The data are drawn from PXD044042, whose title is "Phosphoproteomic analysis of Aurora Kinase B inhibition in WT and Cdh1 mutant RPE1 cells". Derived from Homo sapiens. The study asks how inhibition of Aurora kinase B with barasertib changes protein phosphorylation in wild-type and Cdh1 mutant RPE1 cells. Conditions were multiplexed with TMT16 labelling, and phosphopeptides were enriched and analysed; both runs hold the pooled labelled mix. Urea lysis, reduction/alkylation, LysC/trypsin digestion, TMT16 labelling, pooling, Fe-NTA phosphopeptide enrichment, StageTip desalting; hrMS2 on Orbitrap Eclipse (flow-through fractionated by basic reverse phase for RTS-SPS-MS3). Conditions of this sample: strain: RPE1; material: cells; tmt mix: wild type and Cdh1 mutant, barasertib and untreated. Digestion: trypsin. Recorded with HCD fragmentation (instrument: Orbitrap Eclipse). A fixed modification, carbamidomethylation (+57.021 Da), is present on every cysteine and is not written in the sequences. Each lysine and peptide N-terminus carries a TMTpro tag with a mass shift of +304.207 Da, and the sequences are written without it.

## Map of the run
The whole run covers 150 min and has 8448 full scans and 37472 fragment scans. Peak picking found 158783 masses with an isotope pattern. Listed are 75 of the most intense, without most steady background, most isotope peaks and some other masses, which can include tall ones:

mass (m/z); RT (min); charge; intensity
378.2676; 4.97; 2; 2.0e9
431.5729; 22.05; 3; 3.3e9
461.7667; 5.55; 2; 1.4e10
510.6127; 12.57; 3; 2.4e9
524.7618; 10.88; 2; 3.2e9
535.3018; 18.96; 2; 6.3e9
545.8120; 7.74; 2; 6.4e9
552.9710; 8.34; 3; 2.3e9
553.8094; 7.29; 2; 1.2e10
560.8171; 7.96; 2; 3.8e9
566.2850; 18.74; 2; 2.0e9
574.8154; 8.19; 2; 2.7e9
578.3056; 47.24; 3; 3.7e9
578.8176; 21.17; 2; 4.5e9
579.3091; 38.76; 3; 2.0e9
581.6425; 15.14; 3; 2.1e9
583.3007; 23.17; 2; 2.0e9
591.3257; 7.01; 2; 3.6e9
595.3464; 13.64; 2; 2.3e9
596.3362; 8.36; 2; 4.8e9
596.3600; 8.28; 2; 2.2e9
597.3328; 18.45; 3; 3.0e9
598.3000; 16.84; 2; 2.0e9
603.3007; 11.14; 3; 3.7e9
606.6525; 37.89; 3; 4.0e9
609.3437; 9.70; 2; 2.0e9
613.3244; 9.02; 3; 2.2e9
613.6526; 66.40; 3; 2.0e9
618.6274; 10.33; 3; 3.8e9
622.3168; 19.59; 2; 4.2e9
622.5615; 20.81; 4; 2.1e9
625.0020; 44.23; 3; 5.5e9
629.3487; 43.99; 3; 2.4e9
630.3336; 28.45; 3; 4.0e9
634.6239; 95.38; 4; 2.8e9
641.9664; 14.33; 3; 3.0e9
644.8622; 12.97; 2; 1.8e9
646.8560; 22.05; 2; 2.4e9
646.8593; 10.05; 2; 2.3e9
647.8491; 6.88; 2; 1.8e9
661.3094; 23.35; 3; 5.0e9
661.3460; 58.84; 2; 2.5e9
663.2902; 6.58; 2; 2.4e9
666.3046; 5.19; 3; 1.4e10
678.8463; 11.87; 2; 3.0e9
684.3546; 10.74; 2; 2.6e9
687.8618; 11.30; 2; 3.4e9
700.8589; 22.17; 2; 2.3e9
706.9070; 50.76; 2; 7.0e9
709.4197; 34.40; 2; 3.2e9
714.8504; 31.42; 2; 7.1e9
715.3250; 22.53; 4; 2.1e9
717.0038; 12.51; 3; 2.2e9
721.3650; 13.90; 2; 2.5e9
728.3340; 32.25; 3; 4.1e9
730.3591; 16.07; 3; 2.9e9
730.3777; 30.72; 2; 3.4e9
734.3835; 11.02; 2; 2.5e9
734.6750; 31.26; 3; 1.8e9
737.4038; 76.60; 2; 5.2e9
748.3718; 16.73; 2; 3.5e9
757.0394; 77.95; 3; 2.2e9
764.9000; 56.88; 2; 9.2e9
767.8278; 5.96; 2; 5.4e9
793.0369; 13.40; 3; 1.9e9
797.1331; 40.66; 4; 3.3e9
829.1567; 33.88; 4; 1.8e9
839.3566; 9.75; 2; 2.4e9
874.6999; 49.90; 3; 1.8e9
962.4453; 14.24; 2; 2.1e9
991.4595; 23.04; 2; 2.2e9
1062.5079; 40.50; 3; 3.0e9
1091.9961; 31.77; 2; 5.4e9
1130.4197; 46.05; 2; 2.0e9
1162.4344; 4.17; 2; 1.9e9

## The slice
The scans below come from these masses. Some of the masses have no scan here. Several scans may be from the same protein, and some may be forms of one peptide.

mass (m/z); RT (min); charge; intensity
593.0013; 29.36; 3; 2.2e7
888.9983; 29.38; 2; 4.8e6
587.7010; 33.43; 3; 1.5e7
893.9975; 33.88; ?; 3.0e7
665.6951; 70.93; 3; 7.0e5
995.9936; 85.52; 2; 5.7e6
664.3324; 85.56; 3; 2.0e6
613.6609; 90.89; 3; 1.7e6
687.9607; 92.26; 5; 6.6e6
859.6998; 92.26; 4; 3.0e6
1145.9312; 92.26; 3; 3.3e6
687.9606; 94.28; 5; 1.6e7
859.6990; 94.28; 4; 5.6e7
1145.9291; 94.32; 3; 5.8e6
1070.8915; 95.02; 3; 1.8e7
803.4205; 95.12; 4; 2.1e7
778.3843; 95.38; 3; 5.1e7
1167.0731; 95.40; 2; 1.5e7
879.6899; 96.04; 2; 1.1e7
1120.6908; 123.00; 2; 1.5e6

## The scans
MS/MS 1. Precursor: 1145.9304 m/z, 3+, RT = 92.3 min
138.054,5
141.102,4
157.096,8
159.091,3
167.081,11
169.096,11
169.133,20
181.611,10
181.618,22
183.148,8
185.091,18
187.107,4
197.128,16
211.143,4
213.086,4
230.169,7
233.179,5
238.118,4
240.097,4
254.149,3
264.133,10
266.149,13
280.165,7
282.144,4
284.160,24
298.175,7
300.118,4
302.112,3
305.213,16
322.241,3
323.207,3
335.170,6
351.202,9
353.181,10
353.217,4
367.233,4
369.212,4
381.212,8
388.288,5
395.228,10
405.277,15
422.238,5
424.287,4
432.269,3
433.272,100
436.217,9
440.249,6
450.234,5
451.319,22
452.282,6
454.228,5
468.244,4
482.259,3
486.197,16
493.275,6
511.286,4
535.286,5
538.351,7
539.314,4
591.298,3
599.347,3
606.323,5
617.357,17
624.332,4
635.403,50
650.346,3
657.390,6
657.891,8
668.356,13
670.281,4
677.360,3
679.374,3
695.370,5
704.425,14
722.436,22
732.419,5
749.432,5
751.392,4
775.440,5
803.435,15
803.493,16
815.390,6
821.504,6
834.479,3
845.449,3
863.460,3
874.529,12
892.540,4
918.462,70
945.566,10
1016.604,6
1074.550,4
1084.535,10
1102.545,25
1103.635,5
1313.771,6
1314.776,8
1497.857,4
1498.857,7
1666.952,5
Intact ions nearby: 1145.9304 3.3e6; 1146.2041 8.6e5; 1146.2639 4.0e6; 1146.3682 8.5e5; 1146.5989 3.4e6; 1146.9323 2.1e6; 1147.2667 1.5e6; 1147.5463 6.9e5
Possible identities:
1. QPSWDPSPVSSTVPAPSPLSAAAVS[Phospho]PSK	fairly high, 95%
2. QPSWDPSPVSSTVPAPSPLS[Phospho]AAAVSPSK	very low, 5%
From: Reticulon-4 (RTN4, Q9NQC3)
Fragment assignments under the best match: 451.319 -> y1, 538.351 -> y2, 635.403 -> y3, 433.272 -> b1, 617.357 -> b3, 803.435 -> b4, 918.462 -> b5, 1102.545 -> b7, 704.425 -> y4-H3PO4, 803.493 -> y5-H3PO4, 874.529 -> y6-H3PO4, 945.566 -> y7-H3PO4, 1016.604 -> y8-H3PO4, 1103.635 -> y9-H3PO4, 1313.771 -> y11-H3PO4, 657.390 -> y11-H3PO4++, 1497.857 -> y13-H3PO4, 749.432 -> y13-H3PO4++, 599.347 -> b3-H2O, 1084.535 -> b7-H2O, 405.277 -> a1, 775.440 -> a4, 1074.550 -> a7, 141.102 -> PA-CO internal, 157.096 -> PS-CO internal, 167.081 -> PS-H2O internal, 169.096 -> PA internal, 169.133 -> PV-CO internal, 183.148 -> PL-CO internal, 185.091 -> PS internal, 187.107 -> VS internal, 197.128 -> PV internal, 211.143 -> PL internal, 213.086 -> DP internal, 264.133 -> PSP-H2O internal, 266.149 -> PAP internal, 280.165 -> TVP-H2O internal, 282.144 -> PSP internal, 284.160 -> SPV internal, 298.175 -> TVP internal, 300.118 -> DPS internal, 302.112 -> WD internal, 353.181 -> PAPS internal, 369.212 -> TVPA internal, 381.212 -> PSPV internal, 395.228 -> PSPL internal, 440.249 -> PLSAA internal, 450.234 -> PAPSP internal, 468.244 -> PSPVS internal, 482.259 -> PSPLS internal, 486.197 -> PSWD internal, 511.286 -> PLSAAA internal, 670.281 -> PSWDPS internal, 159.091 -> immonium W, 305.213 -> intact tag, 657.891 -> y11-H3PO4++ isotope, 1314.776 -> y11-H3PO4 isotope, 1498.857 -> y13-H3PO4 isotope

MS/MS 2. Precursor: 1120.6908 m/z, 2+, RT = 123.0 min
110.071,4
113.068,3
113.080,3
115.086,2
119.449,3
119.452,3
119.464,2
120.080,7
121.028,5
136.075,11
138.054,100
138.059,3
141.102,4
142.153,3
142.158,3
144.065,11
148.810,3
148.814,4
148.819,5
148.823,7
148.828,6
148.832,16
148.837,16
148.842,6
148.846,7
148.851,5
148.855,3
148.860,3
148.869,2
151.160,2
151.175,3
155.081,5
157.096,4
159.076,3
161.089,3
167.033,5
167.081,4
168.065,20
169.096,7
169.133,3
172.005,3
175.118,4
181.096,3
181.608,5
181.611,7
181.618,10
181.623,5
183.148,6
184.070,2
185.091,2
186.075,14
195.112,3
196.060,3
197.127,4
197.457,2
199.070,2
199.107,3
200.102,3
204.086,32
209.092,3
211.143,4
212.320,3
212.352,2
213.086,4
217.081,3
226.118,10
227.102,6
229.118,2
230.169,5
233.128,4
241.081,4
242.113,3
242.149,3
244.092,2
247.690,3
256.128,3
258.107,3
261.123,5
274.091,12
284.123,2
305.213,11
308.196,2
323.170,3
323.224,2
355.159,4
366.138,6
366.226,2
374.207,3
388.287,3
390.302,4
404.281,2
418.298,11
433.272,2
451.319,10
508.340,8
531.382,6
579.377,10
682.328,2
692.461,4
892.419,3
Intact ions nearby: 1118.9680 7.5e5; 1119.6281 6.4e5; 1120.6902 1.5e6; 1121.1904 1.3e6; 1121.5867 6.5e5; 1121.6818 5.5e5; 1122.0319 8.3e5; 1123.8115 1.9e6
Possible identities: no reliable match

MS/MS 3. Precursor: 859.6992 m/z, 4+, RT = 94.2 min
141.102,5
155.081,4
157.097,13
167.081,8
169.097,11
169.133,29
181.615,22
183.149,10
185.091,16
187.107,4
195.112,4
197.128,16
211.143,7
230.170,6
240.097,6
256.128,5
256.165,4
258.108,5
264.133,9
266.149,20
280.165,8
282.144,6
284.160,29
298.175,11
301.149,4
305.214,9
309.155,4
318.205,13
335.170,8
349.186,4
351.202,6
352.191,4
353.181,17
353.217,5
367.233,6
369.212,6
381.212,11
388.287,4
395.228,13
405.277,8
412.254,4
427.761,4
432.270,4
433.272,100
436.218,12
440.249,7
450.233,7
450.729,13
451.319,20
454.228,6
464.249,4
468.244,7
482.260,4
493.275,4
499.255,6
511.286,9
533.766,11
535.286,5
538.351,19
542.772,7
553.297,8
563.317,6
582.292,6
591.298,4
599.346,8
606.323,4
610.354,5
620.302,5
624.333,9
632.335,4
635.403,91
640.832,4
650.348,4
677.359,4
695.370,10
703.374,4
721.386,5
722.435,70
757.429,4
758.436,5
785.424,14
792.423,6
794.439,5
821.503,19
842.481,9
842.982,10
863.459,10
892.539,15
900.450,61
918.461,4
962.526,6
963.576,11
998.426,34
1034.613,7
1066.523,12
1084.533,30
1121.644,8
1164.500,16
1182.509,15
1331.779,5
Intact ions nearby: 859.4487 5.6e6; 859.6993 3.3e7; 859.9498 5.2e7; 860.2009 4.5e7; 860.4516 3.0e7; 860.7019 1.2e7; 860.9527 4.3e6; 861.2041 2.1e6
Same neutral mass as scan 1, at another charge, but 2 min later. A modification may sit on another residue here, which would move the fragments between the two sites. The peaks in common include scan 1's b1, y1, y2 and y3.
Possible identities:
1. QPS[Phospho]WDPSPVSSTVPAPSPLSAAAVSPSK	high, 99%
From: Reticulon-4 (RTN4, Q9NQC3)
Fragment assignments: 451.319 -> y1, 538.351 -> y2, 635.403 -> y3, 318.205 -> y3++, 722.435 -> y4, 821.503 -> y5, 892.539 -> y6, 963.576 -> y7, 1034.613 -> y8, 1121.644 -> y9, 1331.779 -> y11, 758.436 -> y13++, 842.481 -> y15++, 433.272 -> b1, 998.426 -> b5, 1182.509 -> b7, 599.346 -> b3-H3PO4, 785.424 -> b4-H3PO4, 900.450 -> b5-H3PO4, 1084.533 -> b7-H3PO4, 1164.500 -> b7-H2O, 405.277 -> a1, 141.102 -> PA-CO internal, 157.097 -> PS-CO internal, 167.081 -> PS-H2O internal, 169.097 -> PA internal, 169.133 -> PV-CO internal, 183.149 -> PL-CO internal, 185.091 -> PS internal, 187.107 -> VS internal, 197.128 -> PV internal, 211.143 -> PL internal, 256.128 -> APS internal, 264.133 -> PSP-H2O internal, 266.149 -> PAP internal, 280.165 -> TVP-H2O internal, 282.144 -> PSP internal, 284.160 -> SPV internal, 298.175 -> TVP internal, 301.149 -> SAAA internal, 353.181 -> PAPS internal, 369.212 -> TVPA internal, 381.212 -> PSPV internal, 395.228 -> PSPL internal, 440.249 -> PLSAA internal, 450.233 -> PAPSP internal, 468.244 -> PSPVS internal, 482.260 -> PSPLS internal, 511.286 -> PLSAAA internal, 553.297 -> PSPLSA internal, 563.317 -> PAPSPL internal, 305.214 -> intact tag, 842.982 -> y15++ isotope

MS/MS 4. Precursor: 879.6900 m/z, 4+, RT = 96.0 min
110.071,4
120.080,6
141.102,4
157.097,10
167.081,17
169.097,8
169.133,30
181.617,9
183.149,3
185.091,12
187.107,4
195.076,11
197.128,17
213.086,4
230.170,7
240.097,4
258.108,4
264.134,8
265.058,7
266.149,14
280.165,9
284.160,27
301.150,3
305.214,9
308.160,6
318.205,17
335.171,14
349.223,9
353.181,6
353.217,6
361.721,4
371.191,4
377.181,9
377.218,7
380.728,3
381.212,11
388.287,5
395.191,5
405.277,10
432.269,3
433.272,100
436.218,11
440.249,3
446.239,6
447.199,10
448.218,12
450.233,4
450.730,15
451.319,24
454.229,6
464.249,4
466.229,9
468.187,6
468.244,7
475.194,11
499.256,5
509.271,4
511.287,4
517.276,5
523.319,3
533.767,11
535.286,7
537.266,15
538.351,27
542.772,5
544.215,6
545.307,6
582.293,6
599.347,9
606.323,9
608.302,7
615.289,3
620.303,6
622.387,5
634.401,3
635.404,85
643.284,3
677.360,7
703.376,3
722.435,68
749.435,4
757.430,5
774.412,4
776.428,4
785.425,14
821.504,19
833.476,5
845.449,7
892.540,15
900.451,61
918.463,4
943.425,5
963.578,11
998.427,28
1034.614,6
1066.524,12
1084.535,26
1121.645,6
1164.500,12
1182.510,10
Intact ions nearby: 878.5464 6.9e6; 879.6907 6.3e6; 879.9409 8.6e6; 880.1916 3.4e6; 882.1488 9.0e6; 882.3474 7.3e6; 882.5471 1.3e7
Relative to scan 1, this peptide measures about 79.96 Da heavier. The peaks in common include that scan's b1, y1, y2 and y3. Shifted by that mass: that scan's b5 to 998.427, b7 to 1182.510.
Possible identities:
1. QPS[Phospho]WDPSPVSSTVPAPS[Phospho]PLSAAAVSPSK	fairly high, 95%
From: Reticulon-4 (RTN4, Q9NQC3)
Fragment assignments: 451.319 -> y1, 538.351 -> y2, 635.404 -> y3, 318.205 -> y3++, 722.435 -> y4, 361.721 -> y4++, 821.504 -> y5, 892.540 -> y6, 963.578 -> y7, 1034.614 -> y8, 1121.645 -> y9, 433.272 -> b1, 998.427 -> b5, 1182.510 -> b7, 749.435 -> y13-H3PO4++, 833.476 -> y15-H3PO4++, 599.347 -> b3-H3PO4, 785.425 -> b4-H3PO4, 900.451 -> b5-H3PO4, 1084.535 -> b7-H3PO4, 1164.500 -> b7-H2O, 405.277 -> a1, 141.102 -> PA-CO internal, 157.097 -> PS-CO internal, 167.081 -> PS-H2O internal, 169.097 -> PA internal, 169.133 -> PV-CO internal, 185.091 -> PS internal, 187.107 -> VS internal, 197.128 -> PV internal, 213.086 -> DP internal, 265.058 -> PS[Phospho] internal, 266.149 -> PAP internal, 284.160 -> SPV internal, 301.150 -> SAAA internal, 371.191 -> SPVS internal, 381.212 -> PSPV internal, 440.249 -> PLSAA internal, 468.244 -> PSPVS internal, 475.194 -> PS[Phospho]PL internal, 511.287 -> PLSAAA internal, 643.284 -> PAPS[Phospho]PL internal, 305.214 -> intact tag

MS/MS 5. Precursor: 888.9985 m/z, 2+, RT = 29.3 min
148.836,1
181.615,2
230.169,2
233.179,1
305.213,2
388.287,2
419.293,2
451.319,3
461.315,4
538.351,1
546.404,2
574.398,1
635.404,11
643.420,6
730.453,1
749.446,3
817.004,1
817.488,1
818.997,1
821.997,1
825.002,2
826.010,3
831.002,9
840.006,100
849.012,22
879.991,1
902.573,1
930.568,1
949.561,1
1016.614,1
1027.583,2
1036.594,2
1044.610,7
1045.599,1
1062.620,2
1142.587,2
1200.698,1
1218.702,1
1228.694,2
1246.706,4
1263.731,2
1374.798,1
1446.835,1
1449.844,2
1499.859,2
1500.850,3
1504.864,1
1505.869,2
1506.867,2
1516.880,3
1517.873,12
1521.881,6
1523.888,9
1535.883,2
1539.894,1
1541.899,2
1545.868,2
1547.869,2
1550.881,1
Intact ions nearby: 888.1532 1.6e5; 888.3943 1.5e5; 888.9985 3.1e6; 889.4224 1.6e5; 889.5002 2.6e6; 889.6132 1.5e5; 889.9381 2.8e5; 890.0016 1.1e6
Possible identities:
1. RLS[Phospho]SSLNPSK	fairly high, 95%
From: Serine/threonine-protein kinase ATR (ATR, Q13535)
Fragment assignments: 451.319 -> y1, 538.351 -> y2, 635.404 -> y3, 749.446 -> y4, 949.561 -> y6, 1036.594 -> y7, 461.315 -> b1, 574.398 -> b2, 1142.587 -> b7, 1218.702 -> y9-H3PO4, 643.420 -> b3-H3PO4, 730.453 -> b4-H3PO4, 817.488 -> b5-H3PO4, 930.568 -> b6-H3PO4, 1044.610 -> b7-H3PO4, 1228.694 -> b9-H3PO4, 546.404 -> a2, 840.006 -> precursor-H3PO4++, 879.991 -> precursor-H2O++, 305.213 -> intact tag

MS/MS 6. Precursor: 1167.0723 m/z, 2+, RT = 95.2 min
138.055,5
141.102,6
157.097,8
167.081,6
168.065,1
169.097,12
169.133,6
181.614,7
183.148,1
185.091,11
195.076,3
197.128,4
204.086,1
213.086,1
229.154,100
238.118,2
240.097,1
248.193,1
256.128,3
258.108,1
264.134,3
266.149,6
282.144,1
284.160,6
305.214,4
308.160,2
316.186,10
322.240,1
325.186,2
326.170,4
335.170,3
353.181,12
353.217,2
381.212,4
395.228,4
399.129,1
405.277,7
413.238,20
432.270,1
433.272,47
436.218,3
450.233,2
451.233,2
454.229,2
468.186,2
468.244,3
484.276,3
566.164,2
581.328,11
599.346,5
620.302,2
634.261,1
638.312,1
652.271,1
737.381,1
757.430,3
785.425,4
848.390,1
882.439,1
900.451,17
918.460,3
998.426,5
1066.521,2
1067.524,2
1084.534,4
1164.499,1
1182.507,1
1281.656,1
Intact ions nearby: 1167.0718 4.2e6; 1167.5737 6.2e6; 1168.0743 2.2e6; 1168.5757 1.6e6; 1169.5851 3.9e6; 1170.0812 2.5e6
Against scan 3, the neutral mass is about 1102.64 Da lighter. Shared peaks include that scan's b1, b5 and b7.
Possible identities:
1. QPS[Phospho]WDPSPVSSTVPAPSPL	fairly high, 90%
From: Reticulon-4 (RTN4, Q9NQC3)
Fragment assignments: 229.154 -> y2, 316.186 -> y3, 413.238 -> y4, 484.276 -> y5, 581.328 -> y6, 433.272 -> b1, 998.426 -> b5, 1182.507 -> b7, 395.228 -> y4-H2O, 599.346 -> b3-H3PO4, 785.425 -> b4-H3PO4, 900.451 -> b5-H3PO4, 1084.534 -> b7-H3PO4, 1164.499 -> b7-H2O, 405.277 -> a1, 141.102 -> PA-CO internal, 157.097 -> PS-CO internal, 167.081 -> PS-H2O internal, 169.097 -> PA internal, 169.133 -> PV-CO internal, 185.091 -> PS internal, 197.128 -> PV internal, 213.086 -> DP internal, 238.118 -> APS-H2O internal, 256.128 -> APS internal, 264.134 -> PSP-H2O internal, 266.149 -> PAP internal, 282.144 -> PSP internal, 284.160 -> SPV internal, 353.181 -> PAPS internal, 381.212 -> PSPV internal, 450.233 -> PAPSP internal, 468.244 -> PSPVS internal, 566.164 -> PS[Phospho]WD internal, 305.214 -> intact tag

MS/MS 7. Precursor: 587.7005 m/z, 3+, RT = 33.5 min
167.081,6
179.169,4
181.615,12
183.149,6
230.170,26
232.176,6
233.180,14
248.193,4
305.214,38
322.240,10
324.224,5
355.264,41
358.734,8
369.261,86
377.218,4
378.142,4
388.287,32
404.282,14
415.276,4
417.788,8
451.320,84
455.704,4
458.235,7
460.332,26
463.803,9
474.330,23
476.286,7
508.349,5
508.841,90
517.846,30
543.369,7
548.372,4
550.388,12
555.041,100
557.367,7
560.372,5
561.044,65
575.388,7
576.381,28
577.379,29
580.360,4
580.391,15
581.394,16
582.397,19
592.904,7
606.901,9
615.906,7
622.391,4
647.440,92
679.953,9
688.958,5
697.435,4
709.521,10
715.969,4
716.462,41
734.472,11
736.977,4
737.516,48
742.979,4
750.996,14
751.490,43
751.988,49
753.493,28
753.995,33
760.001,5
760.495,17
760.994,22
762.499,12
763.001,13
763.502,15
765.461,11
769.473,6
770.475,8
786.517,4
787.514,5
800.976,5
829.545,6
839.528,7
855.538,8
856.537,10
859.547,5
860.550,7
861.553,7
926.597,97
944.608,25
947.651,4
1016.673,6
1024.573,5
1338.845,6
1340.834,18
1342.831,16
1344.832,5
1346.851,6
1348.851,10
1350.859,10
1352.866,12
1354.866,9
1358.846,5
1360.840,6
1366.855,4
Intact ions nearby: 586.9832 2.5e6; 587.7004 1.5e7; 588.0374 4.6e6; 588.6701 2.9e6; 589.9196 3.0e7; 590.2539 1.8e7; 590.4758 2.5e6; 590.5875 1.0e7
Possible identities:
1. KPIS[Phospho]PVK	medium, 70%
Fragment assignments: 451.320 -> y1, 550.388 -> y2, 647.440 -> y3, 324.224 -> y3++, 1024.573 -> y6, 737.516 -> b1, 369.261 -> b1++, 417.788 -> b2++, 947.651 -> b3, 474.330 -> b3++, 716.462 -> y4-H3PO4, 358.734 -> y4-H3PO4++, 829.545 -> y5-H3PO4, 415.276 -> y5-H3PO4++, 926.597 -> y6-H3PO4, 463.803 -> y6-H3PO4++, 1016.673 -> b4-H3PO4, 508.841 -> b4-H3PO4++, 557.367 -> b5-H3PO4++, 606.901 -> b6-H3PO4++, 709.521 -> a1, 555.041 -> precursor-H3PO4+++, 378.142 -> PIS[Phospho] internal, 305.214 -> intact tag

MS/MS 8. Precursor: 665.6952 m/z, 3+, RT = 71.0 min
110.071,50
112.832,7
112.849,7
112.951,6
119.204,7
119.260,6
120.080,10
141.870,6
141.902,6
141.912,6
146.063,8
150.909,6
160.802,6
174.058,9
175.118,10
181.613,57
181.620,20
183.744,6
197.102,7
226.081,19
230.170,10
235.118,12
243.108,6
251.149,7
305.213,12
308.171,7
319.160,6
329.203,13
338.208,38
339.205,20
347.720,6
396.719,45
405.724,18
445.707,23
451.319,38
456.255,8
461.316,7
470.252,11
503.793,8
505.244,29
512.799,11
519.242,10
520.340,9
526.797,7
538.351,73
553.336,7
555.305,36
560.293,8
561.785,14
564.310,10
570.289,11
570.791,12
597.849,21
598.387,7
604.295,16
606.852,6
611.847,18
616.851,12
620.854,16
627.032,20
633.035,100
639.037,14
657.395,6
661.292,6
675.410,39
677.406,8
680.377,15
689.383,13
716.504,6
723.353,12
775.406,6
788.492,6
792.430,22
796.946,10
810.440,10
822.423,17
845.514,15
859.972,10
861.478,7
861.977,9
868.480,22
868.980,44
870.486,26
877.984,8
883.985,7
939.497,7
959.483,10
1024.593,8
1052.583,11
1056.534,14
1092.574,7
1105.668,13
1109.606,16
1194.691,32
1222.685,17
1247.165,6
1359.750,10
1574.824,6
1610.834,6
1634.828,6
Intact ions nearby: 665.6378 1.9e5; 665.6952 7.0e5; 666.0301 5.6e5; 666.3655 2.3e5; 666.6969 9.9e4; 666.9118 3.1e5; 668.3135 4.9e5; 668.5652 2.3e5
Possible identities:
1. RFS[Phospho]DFLGLHSK	high, 99%
From: Sorting nexin-2 (SNX2, O60749)
Fragment assignments: 451.319 -> y1, 538.351 -> y2, 675.410 -> y3, 338.208 -> y3++, 788.492 -> y4, 845.514 -> y5, 1105.668 -> y7, 553.336 -> y7++, 461.316 -> b1, 445.707 -> b4++, 519.242 -> b5++, 604.295 -> b7++, 520.340 -> y2-H2O, 657.395 -> y3-H2O, 329.203 -> y3-H2O++, 677.406 -> b3-H3PO4, 339.205 -> b3-H3PO4++, 792.430 -> b4-H3PO4, 396.719 -> b4-H3PO4++, 939.497 -> b5-H3PO4, 470.252 -> b5-H3PO4++, 1052.583 -> b6-H3PO4, 526.797 -> b6-H3PO4++, 1109.606 -> b7-H3PO4, 555.305 -> b7-H3PO4++, 1222.685 -> b8-H3PO4, 611.847 -> b8-H3PO4++, 1359.750 -> b9-H3PO4, 680.377 -> b9-H3PO4++, 633.035 -> precursor-H3PO4+++, 251.149 -> LH internal, 308.171 -> GLH internal, 110.071 -> immonium H, 120.080 -> immonium F, 305.213 -> intact tag

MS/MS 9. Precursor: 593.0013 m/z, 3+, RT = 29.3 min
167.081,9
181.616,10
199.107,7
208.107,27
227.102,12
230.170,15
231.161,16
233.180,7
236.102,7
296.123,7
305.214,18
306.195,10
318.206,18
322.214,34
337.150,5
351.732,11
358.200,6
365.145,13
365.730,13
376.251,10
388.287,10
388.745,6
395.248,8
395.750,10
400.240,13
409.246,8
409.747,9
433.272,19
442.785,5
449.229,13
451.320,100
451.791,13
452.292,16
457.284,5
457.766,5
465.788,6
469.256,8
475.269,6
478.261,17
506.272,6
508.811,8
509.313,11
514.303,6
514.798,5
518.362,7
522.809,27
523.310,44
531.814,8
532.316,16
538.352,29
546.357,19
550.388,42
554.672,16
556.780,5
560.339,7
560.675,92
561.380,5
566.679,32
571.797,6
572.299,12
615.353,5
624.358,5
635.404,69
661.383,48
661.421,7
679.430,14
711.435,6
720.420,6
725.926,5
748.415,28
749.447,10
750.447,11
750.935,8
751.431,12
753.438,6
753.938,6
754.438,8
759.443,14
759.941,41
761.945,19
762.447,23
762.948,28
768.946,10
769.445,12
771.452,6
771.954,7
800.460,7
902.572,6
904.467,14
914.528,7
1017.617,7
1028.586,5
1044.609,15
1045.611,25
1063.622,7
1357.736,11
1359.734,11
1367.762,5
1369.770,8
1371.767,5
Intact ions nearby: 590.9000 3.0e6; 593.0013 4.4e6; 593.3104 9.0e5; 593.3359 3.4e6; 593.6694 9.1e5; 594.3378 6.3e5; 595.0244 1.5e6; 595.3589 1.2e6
The same neutral mass as scan 5, in a different charge state and at about the same time. Recurring here: scan 5's y1, y2, y3 and y4.
Possible identities:
1. RLS[Phospho]SSLNPSK	medium, 80%
2. RLSS[Phospho]SLNPSK	very low, 20%
From: Serine/threonine-protein kinase ATR (ATR, Q13535)
Fragment assignments under the best match: 451.320 -> y1, 538.352 -> y2, 635.404 -> y3, 318.206 -> y3++, 749.447 -> y4, 231.161 -> b1++, 571.797 -> b7++, 322.214 -> b3-H3PO4++, 365.730 -> b4-H3PO4++, 409.246 -> b5-H3PO4++, 449.229 -> b5-H2O++, 465.788 -> b6-H3PO4++, 1044.609 -> b7-H3PO4, 522.809 -> b7-H3PO4++, 560.339 -> precursor-H3PO4+++, 305.214 -> intact tag

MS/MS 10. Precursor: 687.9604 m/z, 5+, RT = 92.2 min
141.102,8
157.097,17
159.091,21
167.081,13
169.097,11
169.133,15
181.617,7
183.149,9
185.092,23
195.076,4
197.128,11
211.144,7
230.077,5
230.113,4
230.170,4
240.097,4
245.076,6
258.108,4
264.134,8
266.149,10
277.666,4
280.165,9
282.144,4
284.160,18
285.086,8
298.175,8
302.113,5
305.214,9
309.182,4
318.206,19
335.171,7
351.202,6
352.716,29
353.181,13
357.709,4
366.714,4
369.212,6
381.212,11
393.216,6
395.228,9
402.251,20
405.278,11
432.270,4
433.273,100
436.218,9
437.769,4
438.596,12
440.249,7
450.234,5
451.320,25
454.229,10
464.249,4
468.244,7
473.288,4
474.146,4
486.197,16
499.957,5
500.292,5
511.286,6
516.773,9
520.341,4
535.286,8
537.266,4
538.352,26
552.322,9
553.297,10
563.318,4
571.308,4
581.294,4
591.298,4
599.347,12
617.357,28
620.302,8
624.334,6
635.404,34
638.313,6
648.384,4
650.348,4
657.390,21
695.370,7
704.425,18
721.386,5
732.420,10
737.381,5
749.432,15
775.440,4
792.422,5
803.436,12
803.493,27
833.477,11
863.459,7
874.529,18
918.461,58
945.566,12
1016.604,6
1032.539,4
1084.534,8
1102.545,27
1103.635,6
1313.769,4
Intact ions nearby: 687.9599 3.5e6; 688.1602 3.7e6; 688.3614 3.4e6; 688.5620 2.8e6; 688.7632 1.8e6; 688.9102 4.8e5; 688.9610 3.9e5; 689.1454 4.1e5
The same neutral mass as scan 3, at another charge, but 2 min earlier. A modification may sit on another residue here, which would move the fragments between the two sites. The peaks in common include that scan's b1, y1, y2, y3 and y3++.
Possible identities:
1. QPSWDPSPVSSTVPAPSPLSAAAVS[Phospho]PSK	high, 99%
From: Reticulon-4 (RTN4, Q9NQC3)
Fragment assignments: 451.320 -> y1, 538.352 -> y2, 635.404 -> y3, 318.206 -> y3++, 433.273 -> b1, 617.357 -> b3, 803.436 -> b4, 918.461 -> b5, 1102.545 -> b7, 520.341 -> y2-H2O, 704.425 -> y4-H3PO4, 352.716 -> y4-H3PO4++, 803.493 -> y5-H3PO4, 402.251 -> y5-H3PO4++, 874.529 -> y6-H3PO4, 437.769 -> y6-H3PO4++, 945.566 -> y7-H3PO4, 473.288 -> y7-H3PO4++, 1016.604 -> y8-H3PO4, 1103.635 -> y9-H3PO4, 552.322 -> y9-H3PO4++, 1313.769 -> y11-H3PO4, 657.390 -> y11-H3PO4++, 749.432 -> y13-H3PO4++, 833.477 -> y15-H3PO4++, 599.347 -> b3-H2O, 1084.534 -> b7-H2O, 405.278 -> a1, 775.440 -> a4, 141.102 -> PA-CO internal, 157.097 -> PS-CO internal, 167.081 -> PS-H2O internal, 169.097 -> PA internal, 169.133 -> PV-CO internal, 183.149 -> PL-CO internal, 185.092 -> PS internal, 197.128 -> PV internal, 211.144 -> PL internal, 230.113 -> SAA internal, 264.134 -> PSP-H2O internal, 266.149 -> PAP internal, 280.165 -> TVP-H2O internal, 282.144 -> PSP internal, 284.160 -> SPV internal, 298.175 -> TVP internal, 302.113 -> WD internal, 353.181 -> PAPS internal, 369.212 -> TVPA internal, 381.212 -> PSPV internal, 395.228 -> PSPL internal, 440.249 -> PLSAA internal, 450.234 -> PAPSP internal, 468.244 -> PSPVS internal, 486.197 -> PSWD internal, 511.286 -> PLSAAA internal, 553.297 -> PSPLSA internal, 563.318 -> PAPSPL internal, 571.308 -> PVSSTV internal, 159.091 -> immonium W, 305.214 -> intact tag

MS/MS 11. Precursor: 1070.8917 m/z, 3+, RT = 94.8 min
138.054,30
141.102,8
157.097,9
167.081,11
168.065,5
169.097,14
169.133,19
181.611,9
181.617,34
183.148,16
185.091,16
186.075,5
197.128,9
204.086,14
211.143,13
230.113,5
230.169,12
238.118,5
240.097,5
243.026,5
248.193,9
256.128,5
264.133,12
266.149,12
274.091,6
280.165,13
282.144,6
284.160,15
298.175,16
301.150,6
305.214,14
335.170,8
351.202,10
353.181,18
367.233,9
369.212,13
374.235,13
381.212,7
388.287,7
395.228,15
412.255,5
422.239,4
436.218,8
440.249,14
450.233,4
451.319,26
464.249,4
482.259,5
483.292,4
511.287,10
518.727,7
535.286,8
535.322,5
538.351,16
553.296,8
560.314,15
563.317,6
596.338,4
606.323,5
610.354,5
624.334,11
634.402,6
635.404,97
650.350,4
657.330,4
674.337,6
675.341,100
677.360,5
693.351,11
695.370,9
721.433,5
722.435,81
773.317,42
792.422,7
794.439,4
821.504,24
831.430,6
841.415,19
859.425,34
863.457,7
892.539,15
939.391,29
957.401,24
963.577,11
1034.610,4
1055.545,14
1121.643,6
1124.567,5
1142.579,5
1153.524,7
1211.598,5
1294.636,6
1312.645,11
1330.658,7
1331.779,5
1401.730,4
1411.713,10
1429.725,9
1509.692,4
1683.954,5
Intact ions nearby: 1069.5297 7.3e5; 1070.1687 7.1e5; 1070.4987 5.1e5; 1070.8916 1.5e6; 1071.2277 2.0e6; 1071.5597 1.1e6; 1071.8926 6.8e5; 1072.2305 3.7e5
Relative to scan 10, the neutral mass is about 225.11 Da lighter. The peaks in common include that scan's y1, y2 and y3.
Possible identities:
1. S[Phospho]WDPSPVSSTVPAPSPLSAAAVSPSK	high, 99%
From: Reticulon-4 (RTN4, Q9NQC3)
Fragment assignments: 451.319 -> y1, 538.351 -> y2, 635.404 -> y3, 722.435 -> y4, 821.504 -> y5, 892.539 -> y6, 963.577 -> y7, 1034.610 -> y8, 1121.643 -> y9, 1331.779 -> y11, 1683.954 -> y15, 773.317 -> b3, 957.401 -> b5, 1153.524 -> b7, 560.314 -> b2-H3PO4, 675.341 -> b3-H3PO4, 859.425 -> b5-H3PO4, 939.391 -> b5-H2O, 1055.545 -> b7-H3PO4, 1142.579 -> b8-H3PO4, 1330.658 -> b10-H3PO4, 1429.725 -> b11-H3PO4, 1509.692 -> b11-H2O, 141.102 -> PA-CO internal, 157.097 -> PS-CO internal, 167.081 -> PS-H2O internal, 169.097 -> PA internal, 169.133 -> PV-CO internal, 183.148 -> PL-CO internal, 185.091 -> PS internal, 197.128 -> PV internal, 211.143 -> PL internal, 230.113 -> SAA internal, 238.118 -> APS-H2O internal, 256.128 -> APS internal, 264.133 -> PSP-H2O internal, 266.149 -> PAP internal, 280.165 -> TVP-H2O internal, 282.144 -> PSP internal, 284.160 -> SPV internal, 298.175 -> TVP internal, 301.150 -> SAAA internal, 353.181 -> PAPS internal, 369.212 -> TVPA internal, 381.212 -> PSPV internal, 395.228 -> PSPL internal, 440.249 -> PLSAA internal, 450.233 -> PAPSP internal, 482.259 -> PSPLS internal, 511.287 -> PLSAAA internal, 553.296 -> PSPLSA internal, 563.317 -> PAPSPL internal, 305.214 -> intact tag

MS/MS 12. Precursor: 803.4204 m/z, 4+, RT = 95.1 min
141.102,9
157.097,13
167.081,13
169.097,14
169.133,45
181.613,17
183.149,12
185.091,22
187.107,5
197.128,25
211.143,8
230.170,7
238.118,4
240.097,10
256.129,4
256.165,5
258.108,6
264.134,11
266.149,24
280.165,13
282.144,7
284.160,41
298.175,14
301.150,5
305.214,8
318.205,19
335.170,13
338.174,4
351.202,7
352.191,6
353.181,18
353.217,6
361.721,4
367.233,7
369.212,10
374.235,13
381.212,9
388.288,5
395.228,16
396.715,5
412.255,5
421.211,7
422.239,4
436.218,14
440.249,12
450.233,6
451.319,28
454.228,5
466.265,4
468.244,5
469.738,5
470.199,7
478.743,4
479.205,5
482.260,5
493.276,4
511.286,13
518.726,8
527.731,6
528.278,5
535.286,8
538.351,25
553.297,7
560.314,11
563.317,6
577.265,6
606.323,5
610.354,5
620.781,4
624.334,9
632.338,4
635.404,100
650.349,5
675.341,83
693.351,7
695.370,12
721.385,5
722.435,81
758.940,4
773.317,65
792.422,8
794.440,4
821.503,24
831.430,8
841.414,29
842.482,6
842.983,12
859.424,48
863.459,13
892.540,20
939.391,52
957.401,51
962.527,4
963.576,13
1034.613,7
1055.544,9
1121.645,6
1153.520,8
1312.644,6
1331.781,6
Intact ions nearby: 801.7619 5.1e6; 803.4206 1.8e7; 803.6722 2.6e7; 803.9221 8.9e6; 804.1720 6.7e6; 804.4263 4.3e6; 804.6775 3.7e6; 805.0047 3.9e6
Same neutral mass as scan 11, in a different charge state and at about the same time. Shared peaks include scan 11's y3, y4, y5, y6, y7, y8, y9 and y11.
Possible identities:
1. S[Phospho]WDPSPVSSTVPAPSPLSAAAVSPSK	high, 99%
From: Reticulon-4 (RTN4, Q9NQC3)
Fragment assignments: 451.319 -> y1, 538.351 -> y2, 635.404 -> y3, 318.205 -> y3++, 722.435 -> y4, 361.721 -> y4++, 821.503 -> y5, 892.540 -> y6, 963.576 -> y7, 1034.613 -> y8, 1121.645 -> y9, 1331.781 -> y11, 842.482 -> y15++, 773.317 -> b3, 957.401 -> b5, 1153.520 -> b7, 560.314 -> b2-H3PO4, 675.341 -> b3-H3PO4, 859.424 -> b5-H3PO4, 939.391 -> b5-H2O, 1055.544 -> b7-H3PO4, 141.102 -> PA-CO internal, 157.097 -> PS-CO internal, 167.081 -> PS-H2O internal, 169.097 -> PA internal, 169.133 -> PV-CO internal, 183.149 -> PL-CO internal, 185.091 -> PS internal, 187.107 -> VS internal, 197.128 -> PV internal, 211.143 -> PL internal, 238.118 -> APS-H2O internal, 256.129 -> APS internal, 264.134 -> PSP-H2O internal, 266.149 -> PAP internal, 280.165 -> TVP-H2O internal, 282.144 -> PSP internal, 284.160 -> SPV internal, 298.175 -> TVP internal, 301.150 -> SAAA internal, 353.181 -> PAPS internal, 369.212 -> TVPA internal, 381.212 -> PSPV internal, 395.228 -> PSPL internal, 440.249 -> PLSAA internal, 450.233 -> PAPSP internal, 468.244 -> PSPVS internal, 482.260 -> PSPLS internal, 511.286 -> PLSAAA internal, 553.297 -> PSPLSA internal, 563.317 -> PAPSPL internal, 305.214 -> intact tag

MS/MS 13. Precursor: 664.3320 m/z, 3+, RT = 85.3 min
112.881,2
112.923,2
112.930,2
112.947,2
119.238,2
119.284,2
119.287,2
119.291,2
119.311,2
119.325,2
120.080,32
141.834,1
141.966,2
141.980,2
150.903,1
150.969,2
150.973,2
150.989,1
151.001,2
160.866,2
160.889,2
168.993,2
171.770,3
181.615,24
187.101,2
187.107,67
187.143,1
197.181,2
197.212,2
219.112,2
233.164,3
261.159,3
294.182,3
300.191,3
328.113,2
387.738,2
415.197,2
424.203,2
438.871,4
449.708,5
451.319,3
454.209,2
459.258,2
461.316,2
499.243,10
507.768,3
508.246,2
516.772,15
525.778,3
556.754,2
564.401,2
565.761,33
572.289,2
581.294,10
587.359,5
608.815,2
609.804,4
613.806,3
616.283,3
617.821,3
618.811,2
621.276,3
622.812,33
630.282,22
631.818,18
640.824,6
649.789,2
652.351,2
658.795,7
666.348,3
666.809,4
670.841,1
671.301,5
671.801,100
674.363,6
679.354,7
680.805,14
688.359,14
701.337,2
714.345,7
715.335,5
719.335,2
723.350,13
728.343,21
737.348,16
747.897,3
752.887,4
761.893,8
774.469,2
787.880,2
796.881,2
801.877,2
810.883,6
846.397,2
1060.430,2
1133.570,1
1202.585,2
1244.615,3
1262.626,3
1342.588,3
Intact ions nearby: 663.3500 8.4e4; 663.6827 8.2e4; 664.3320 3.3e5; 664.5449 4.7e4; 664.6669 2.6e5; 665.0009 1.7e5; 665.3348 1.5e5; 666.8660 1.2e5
Possible identities:
1. RGS[Phospho]SGSVDETLFALPA	fairly high, 85%
2. RGSS[Phospho]GSVDETLFALPA	very low, 5%
3. RGSSGS[Phospho]VDETLFALPA	very low, 5%
From: Reticulon-4 (RTN4, Q9NQC3)
Fragment assignments under the best match: 187.107 -> y2, 300.191 -> y3, 461.316 -> b1, 415.197 -> b5++, 508.246 -> b7++, 565.761 -> b8++, 630.282 -> b9++, 680.805 -> b10++, 737.348 -> b11++, 810.883 -> b12++, 846.397 -> b13++, 587.359 -> b3-H3PO4, 294.182 -> b3-H3PO4++, 449.708 -> b6-H2O++, 459.258 -> b7-H3PO4++, 499.243 -> b7-H2O++, 516.772 -> b8-H3PO4++, 556.754 -> b8-H2O++, 581.294 -> b9-H3PO4++, 621.276 -> b9-H2O++, 1262.626 -> b10-H3PO4, 1342.588 -> b10-H2O, 631.818 -> b10-H3PO4++, 671.801 -> b10-H2O++, 688.359 -> b11-H3PO4++, 728.343 -> b11-H2O++, 761.893 -> b12-H3PO4++, 801.877 -> b12-H2O++, 219.112 -> FA internal, 233.164 -> LF-CO internal, 261.159 -> LF internal, 120.080 -> immonium F

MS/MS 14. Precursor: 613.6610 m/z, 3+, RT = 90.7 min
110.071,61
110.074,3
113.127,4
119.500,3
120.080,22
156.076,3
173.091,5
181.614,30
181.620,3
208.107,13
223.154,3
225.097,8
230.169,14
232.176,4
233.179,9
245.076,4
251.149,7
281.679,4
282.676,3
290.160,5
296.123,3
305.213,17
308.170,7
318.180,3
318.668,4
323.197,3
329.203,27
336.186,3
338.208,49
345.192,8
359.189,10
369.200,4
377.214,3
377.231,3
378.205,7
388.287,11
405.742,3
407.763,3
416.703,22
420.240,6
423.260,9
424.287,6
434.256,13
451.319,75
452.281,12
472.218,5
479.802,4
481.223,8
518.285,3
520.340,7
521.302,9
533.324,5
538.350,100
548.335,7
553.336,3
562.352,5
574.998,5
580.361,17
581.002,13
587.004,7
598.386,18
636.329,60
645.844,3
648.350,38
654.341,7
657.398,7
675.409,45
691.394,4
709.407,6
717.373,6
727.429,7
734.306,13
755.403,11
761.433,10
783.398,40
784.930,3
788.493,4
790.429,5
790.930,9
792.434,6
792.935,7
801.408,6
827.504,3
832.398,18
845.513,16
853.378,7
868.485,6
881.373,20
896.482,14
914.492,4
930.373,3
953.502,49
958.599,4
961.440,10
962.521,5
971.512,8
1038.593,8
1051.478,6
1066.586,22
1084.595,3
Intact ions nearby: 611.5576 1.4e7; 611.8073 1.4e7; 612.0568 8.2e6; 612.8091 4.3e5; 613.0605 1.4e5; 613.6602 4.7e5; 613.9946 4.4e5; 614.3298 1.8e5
Compared with scan 8, this peptide measures about 156.10 Da lighter. Shared peaks include scan 8's y1, y2, y3, y3++, y4, y5 and y7++.
Possible identities:
1. FS[Phospho]DFLGLHSK	high, 99%
From: Sorting nexin-2 (SNX2, O60749)
Fragment assignments: 451.319 -> y1, 538.350 -> y2, 675.409 -> y3, 338.208 -> y3++, 788.493 -> y4, 845.513 -> y5, 423.260 -> y5++, 958.599 -> y6, 479.802 -> y6++, 553.336 -> y7++, 452.281 -> b1, 734.306 -> b3, 881.373 -> b4, 1051.478 -> b6, 520.340 -> y2-H2O, 657.398 -> y3-H2O, 329.203 -> y3-H2O++, 827.504 -> y5-H2O, 521.302 -> b2-H3PO4, 636.329 -> b3-H3PO4, 783.398 -> b4-H3PO4, 896.482 -> b5-H3PO4, 953.502 -> b6-H3PO4, 1066.586 -> b7-H3PO4, 645.844 -> b9-H3PO4++, 424.287 -> a1, 853.378 -> a4, 581.002 -> precursor-H3PO4+++, 223.154 -> LH-CO internal, 225.097 -> HS internal, 251.149 -> LH internal, 308.170 -> GLH internal, 318.180 -> FLG internal, 110.071 -> immonium H, 120.080 -> immonium F, 305.213 -> intact tag

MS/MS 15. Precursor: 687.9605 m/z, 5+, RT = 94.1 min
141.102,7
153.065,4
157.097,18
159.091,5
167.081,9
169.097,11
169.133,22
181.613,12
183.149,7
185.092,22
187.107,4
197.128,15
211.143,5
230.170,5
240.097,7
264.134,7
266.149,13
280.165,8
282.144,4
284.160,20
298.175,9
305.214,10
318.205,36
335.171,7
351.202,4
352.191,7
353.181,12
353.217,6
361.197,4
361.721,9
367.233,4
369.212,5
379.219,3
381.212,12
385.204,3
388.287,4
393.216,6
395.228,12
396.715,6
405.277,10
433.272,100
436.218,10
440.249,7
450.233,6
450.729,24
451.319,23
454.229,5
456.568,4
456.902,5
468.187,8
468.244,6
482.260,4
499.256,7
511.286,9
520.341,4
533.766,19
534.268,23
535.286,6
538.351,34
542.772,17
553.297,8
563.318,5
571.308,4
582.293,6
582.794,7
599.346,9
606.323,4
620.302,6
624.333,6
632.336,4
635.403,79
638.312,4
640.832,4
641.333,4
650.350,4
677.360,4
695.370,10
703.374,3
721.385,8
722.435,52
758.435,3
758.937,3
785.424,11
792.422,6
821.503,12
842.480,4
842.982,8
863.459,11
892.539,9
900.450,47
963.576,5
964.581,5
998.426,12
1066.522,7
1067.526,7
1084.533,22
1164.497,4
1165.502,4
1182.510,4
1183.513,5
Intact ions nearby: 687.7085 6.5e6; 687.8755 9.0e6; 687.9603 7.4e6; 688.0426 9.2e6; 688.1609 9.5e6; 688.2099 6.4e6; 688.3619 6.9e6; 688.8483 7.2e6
The same precursor as scan 10, but 2 min later. A modification may sit on another residue here, which would move the fragments between the two sites. The peaks in common include scan 10's b1, y1, y2, y3 and y3++.
Possible identities:
1. QPS[Phospho]WDPSPVSSTVPAPSPLSAAAVSPSK	high, 99%
From: Reticulon-4 (RTN4, Q9NQC3)
Fragment assignments: 451.319 -> y1, 538.351 -> y2, 635.403 -> y3, 318.205 -> y3++, 722.435 -> y4, 361.721 -> y4++, 821.503 -> y5, 892.539 -> y6, 963.576 -> y7, 758.435 -> y13++, 842.480 -> y15++, 433.272 -> b1, 998.426 -> b5, 1182.510 -> b7, 520.341 -> y2-H2O, 599.346 -> b3-H3PO4, 785.424 -> b4-H3PO4, 900.450 -> b5-H3PO4, 1084.533 -> b7-H3PO4, 1164.497 -> b7-H2O, 405.277 -> a1, 141.102 -> PA-CO internal, 157.097 -> PS-CO internal, 167.081 -> PS-H2O internal, 169.097 -> PA internal, 169.133 -> PV-CO internal, 183.149 -> PL-CO internal, 185.092 -> PS internal, 187.107 -> VS internal, 197.128 -> PV internal, 211.143 -> PL internal, 264.134 -> PSP-H2O internal, 266.149 -> PAP internal, 280.165 -> TVP-H2O internal, 282.144 -> PSP internal, 284.160 -> SPV internal, 298.175 -> TVP internal, 353.181 -> PAPS internal, 369.212 -> TVPA internal, 381.212 -> PSPV internal, 385.204 -> STVP internal, 395.228 -> PSPL internal, 440.249 -> PLSAA internal, 450.233 -> PAPSP internal, 468.244 -> PSPVS internal, 482.260 -> PSPLS internal, 511.286 -> PLSAAA internal, 553.297 -> PSPLSA internal, 563.318 -> PAPSPL internal, 571.308 -> PVSSTV internal, 159.091 -> immonium W, 305.214 -> intact tag, 758.937 -> y13++ isotope, 964.581 -> y7 isotope, 1165.502 -> b7-H2O isotope, 1183.513 -> b7 isotope

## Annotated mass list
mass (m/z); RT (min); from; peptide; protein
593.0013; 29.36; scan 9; RLS[Phospho]SSLNPSK (site uncertain); ATR
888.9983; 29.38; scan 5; RLS[Phospho]SSLNPSK; ATR
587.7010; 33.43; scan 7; KPIS[Phospho]PVK (uncertain); -
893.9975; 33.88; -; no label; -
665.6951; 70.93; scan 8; RFS[Phospho]DFLGLHSK; SNX2
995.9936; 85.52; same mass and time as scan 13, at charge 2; RGS[Phospho]SGSVDETLFALPA (site uncertain); RTN4
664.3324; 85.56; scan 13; RGS[Phospho]SGSVDETLFALPA (site uncertain); RTN4
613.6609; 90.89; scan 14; FS[Phospho]DFLGLHSK; SNX2
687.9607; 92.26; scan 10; QPSWDPSPVSSTVPAPSPLSAAAVS[Phospho]PSK; RTN4
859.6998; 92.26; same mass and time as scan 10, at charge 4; QPSWDPSPVSSTVPAPSPLSAAAVS[Phospho]PSK; RTN4
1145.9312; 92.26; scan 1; QPSWDPSPVSSTVPAPSPLSAAAVS[Phospho]PSK (site uncertain); RTN4
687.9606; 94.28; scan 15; QPS[Phospho]WDPSPVSSTVPAPSPLSAAAVSPSK; RTN4
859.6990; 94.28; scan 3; QPS[Phospho]WDPSPVSSTVPAPSPLSAAAVSPSK; RTN4
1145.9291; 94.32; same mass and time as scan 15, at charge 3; QPS[Phospho]WDPSPVSSTVPAPSPLSAAAVSPSK; RTN4
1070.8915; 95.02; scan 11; S[Phospho]WDPSPVSSTVPAPSPLSAAAVSPSK; RTN4
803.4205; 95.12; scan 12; S[Phospho]WDPSPVSSTVPAPSPLSAAAVSPSK; RTN4
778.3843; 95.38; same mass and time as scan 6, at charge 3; QPS[Phospho]WDPSPVSSTVPAPSPL; RTN4
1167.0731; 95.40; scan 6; QPS[Phospho]WDPSPVSSTVPAPSPL; RTN4
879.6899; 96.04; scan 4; QPS[Phospho]WDPSPVSSTVPAPS[Phospho]PLSAAAVSPSK; RTN4
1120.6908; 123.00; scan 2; no label; -

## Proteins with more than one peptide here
- Scans 1, 3, 4, 6, 10, 11, 12, 13 and 15: 4 peptides of Reticulon-4 (RTN4, Q9NQC3). These scans cover residues 105-132 and 179-194 of its 1192 residues.
- Scans 8 and 14: 2 peptides of Sorting nexin-2 (SNX2, O60749). These scans cover residues 183-193 of its 519 residues.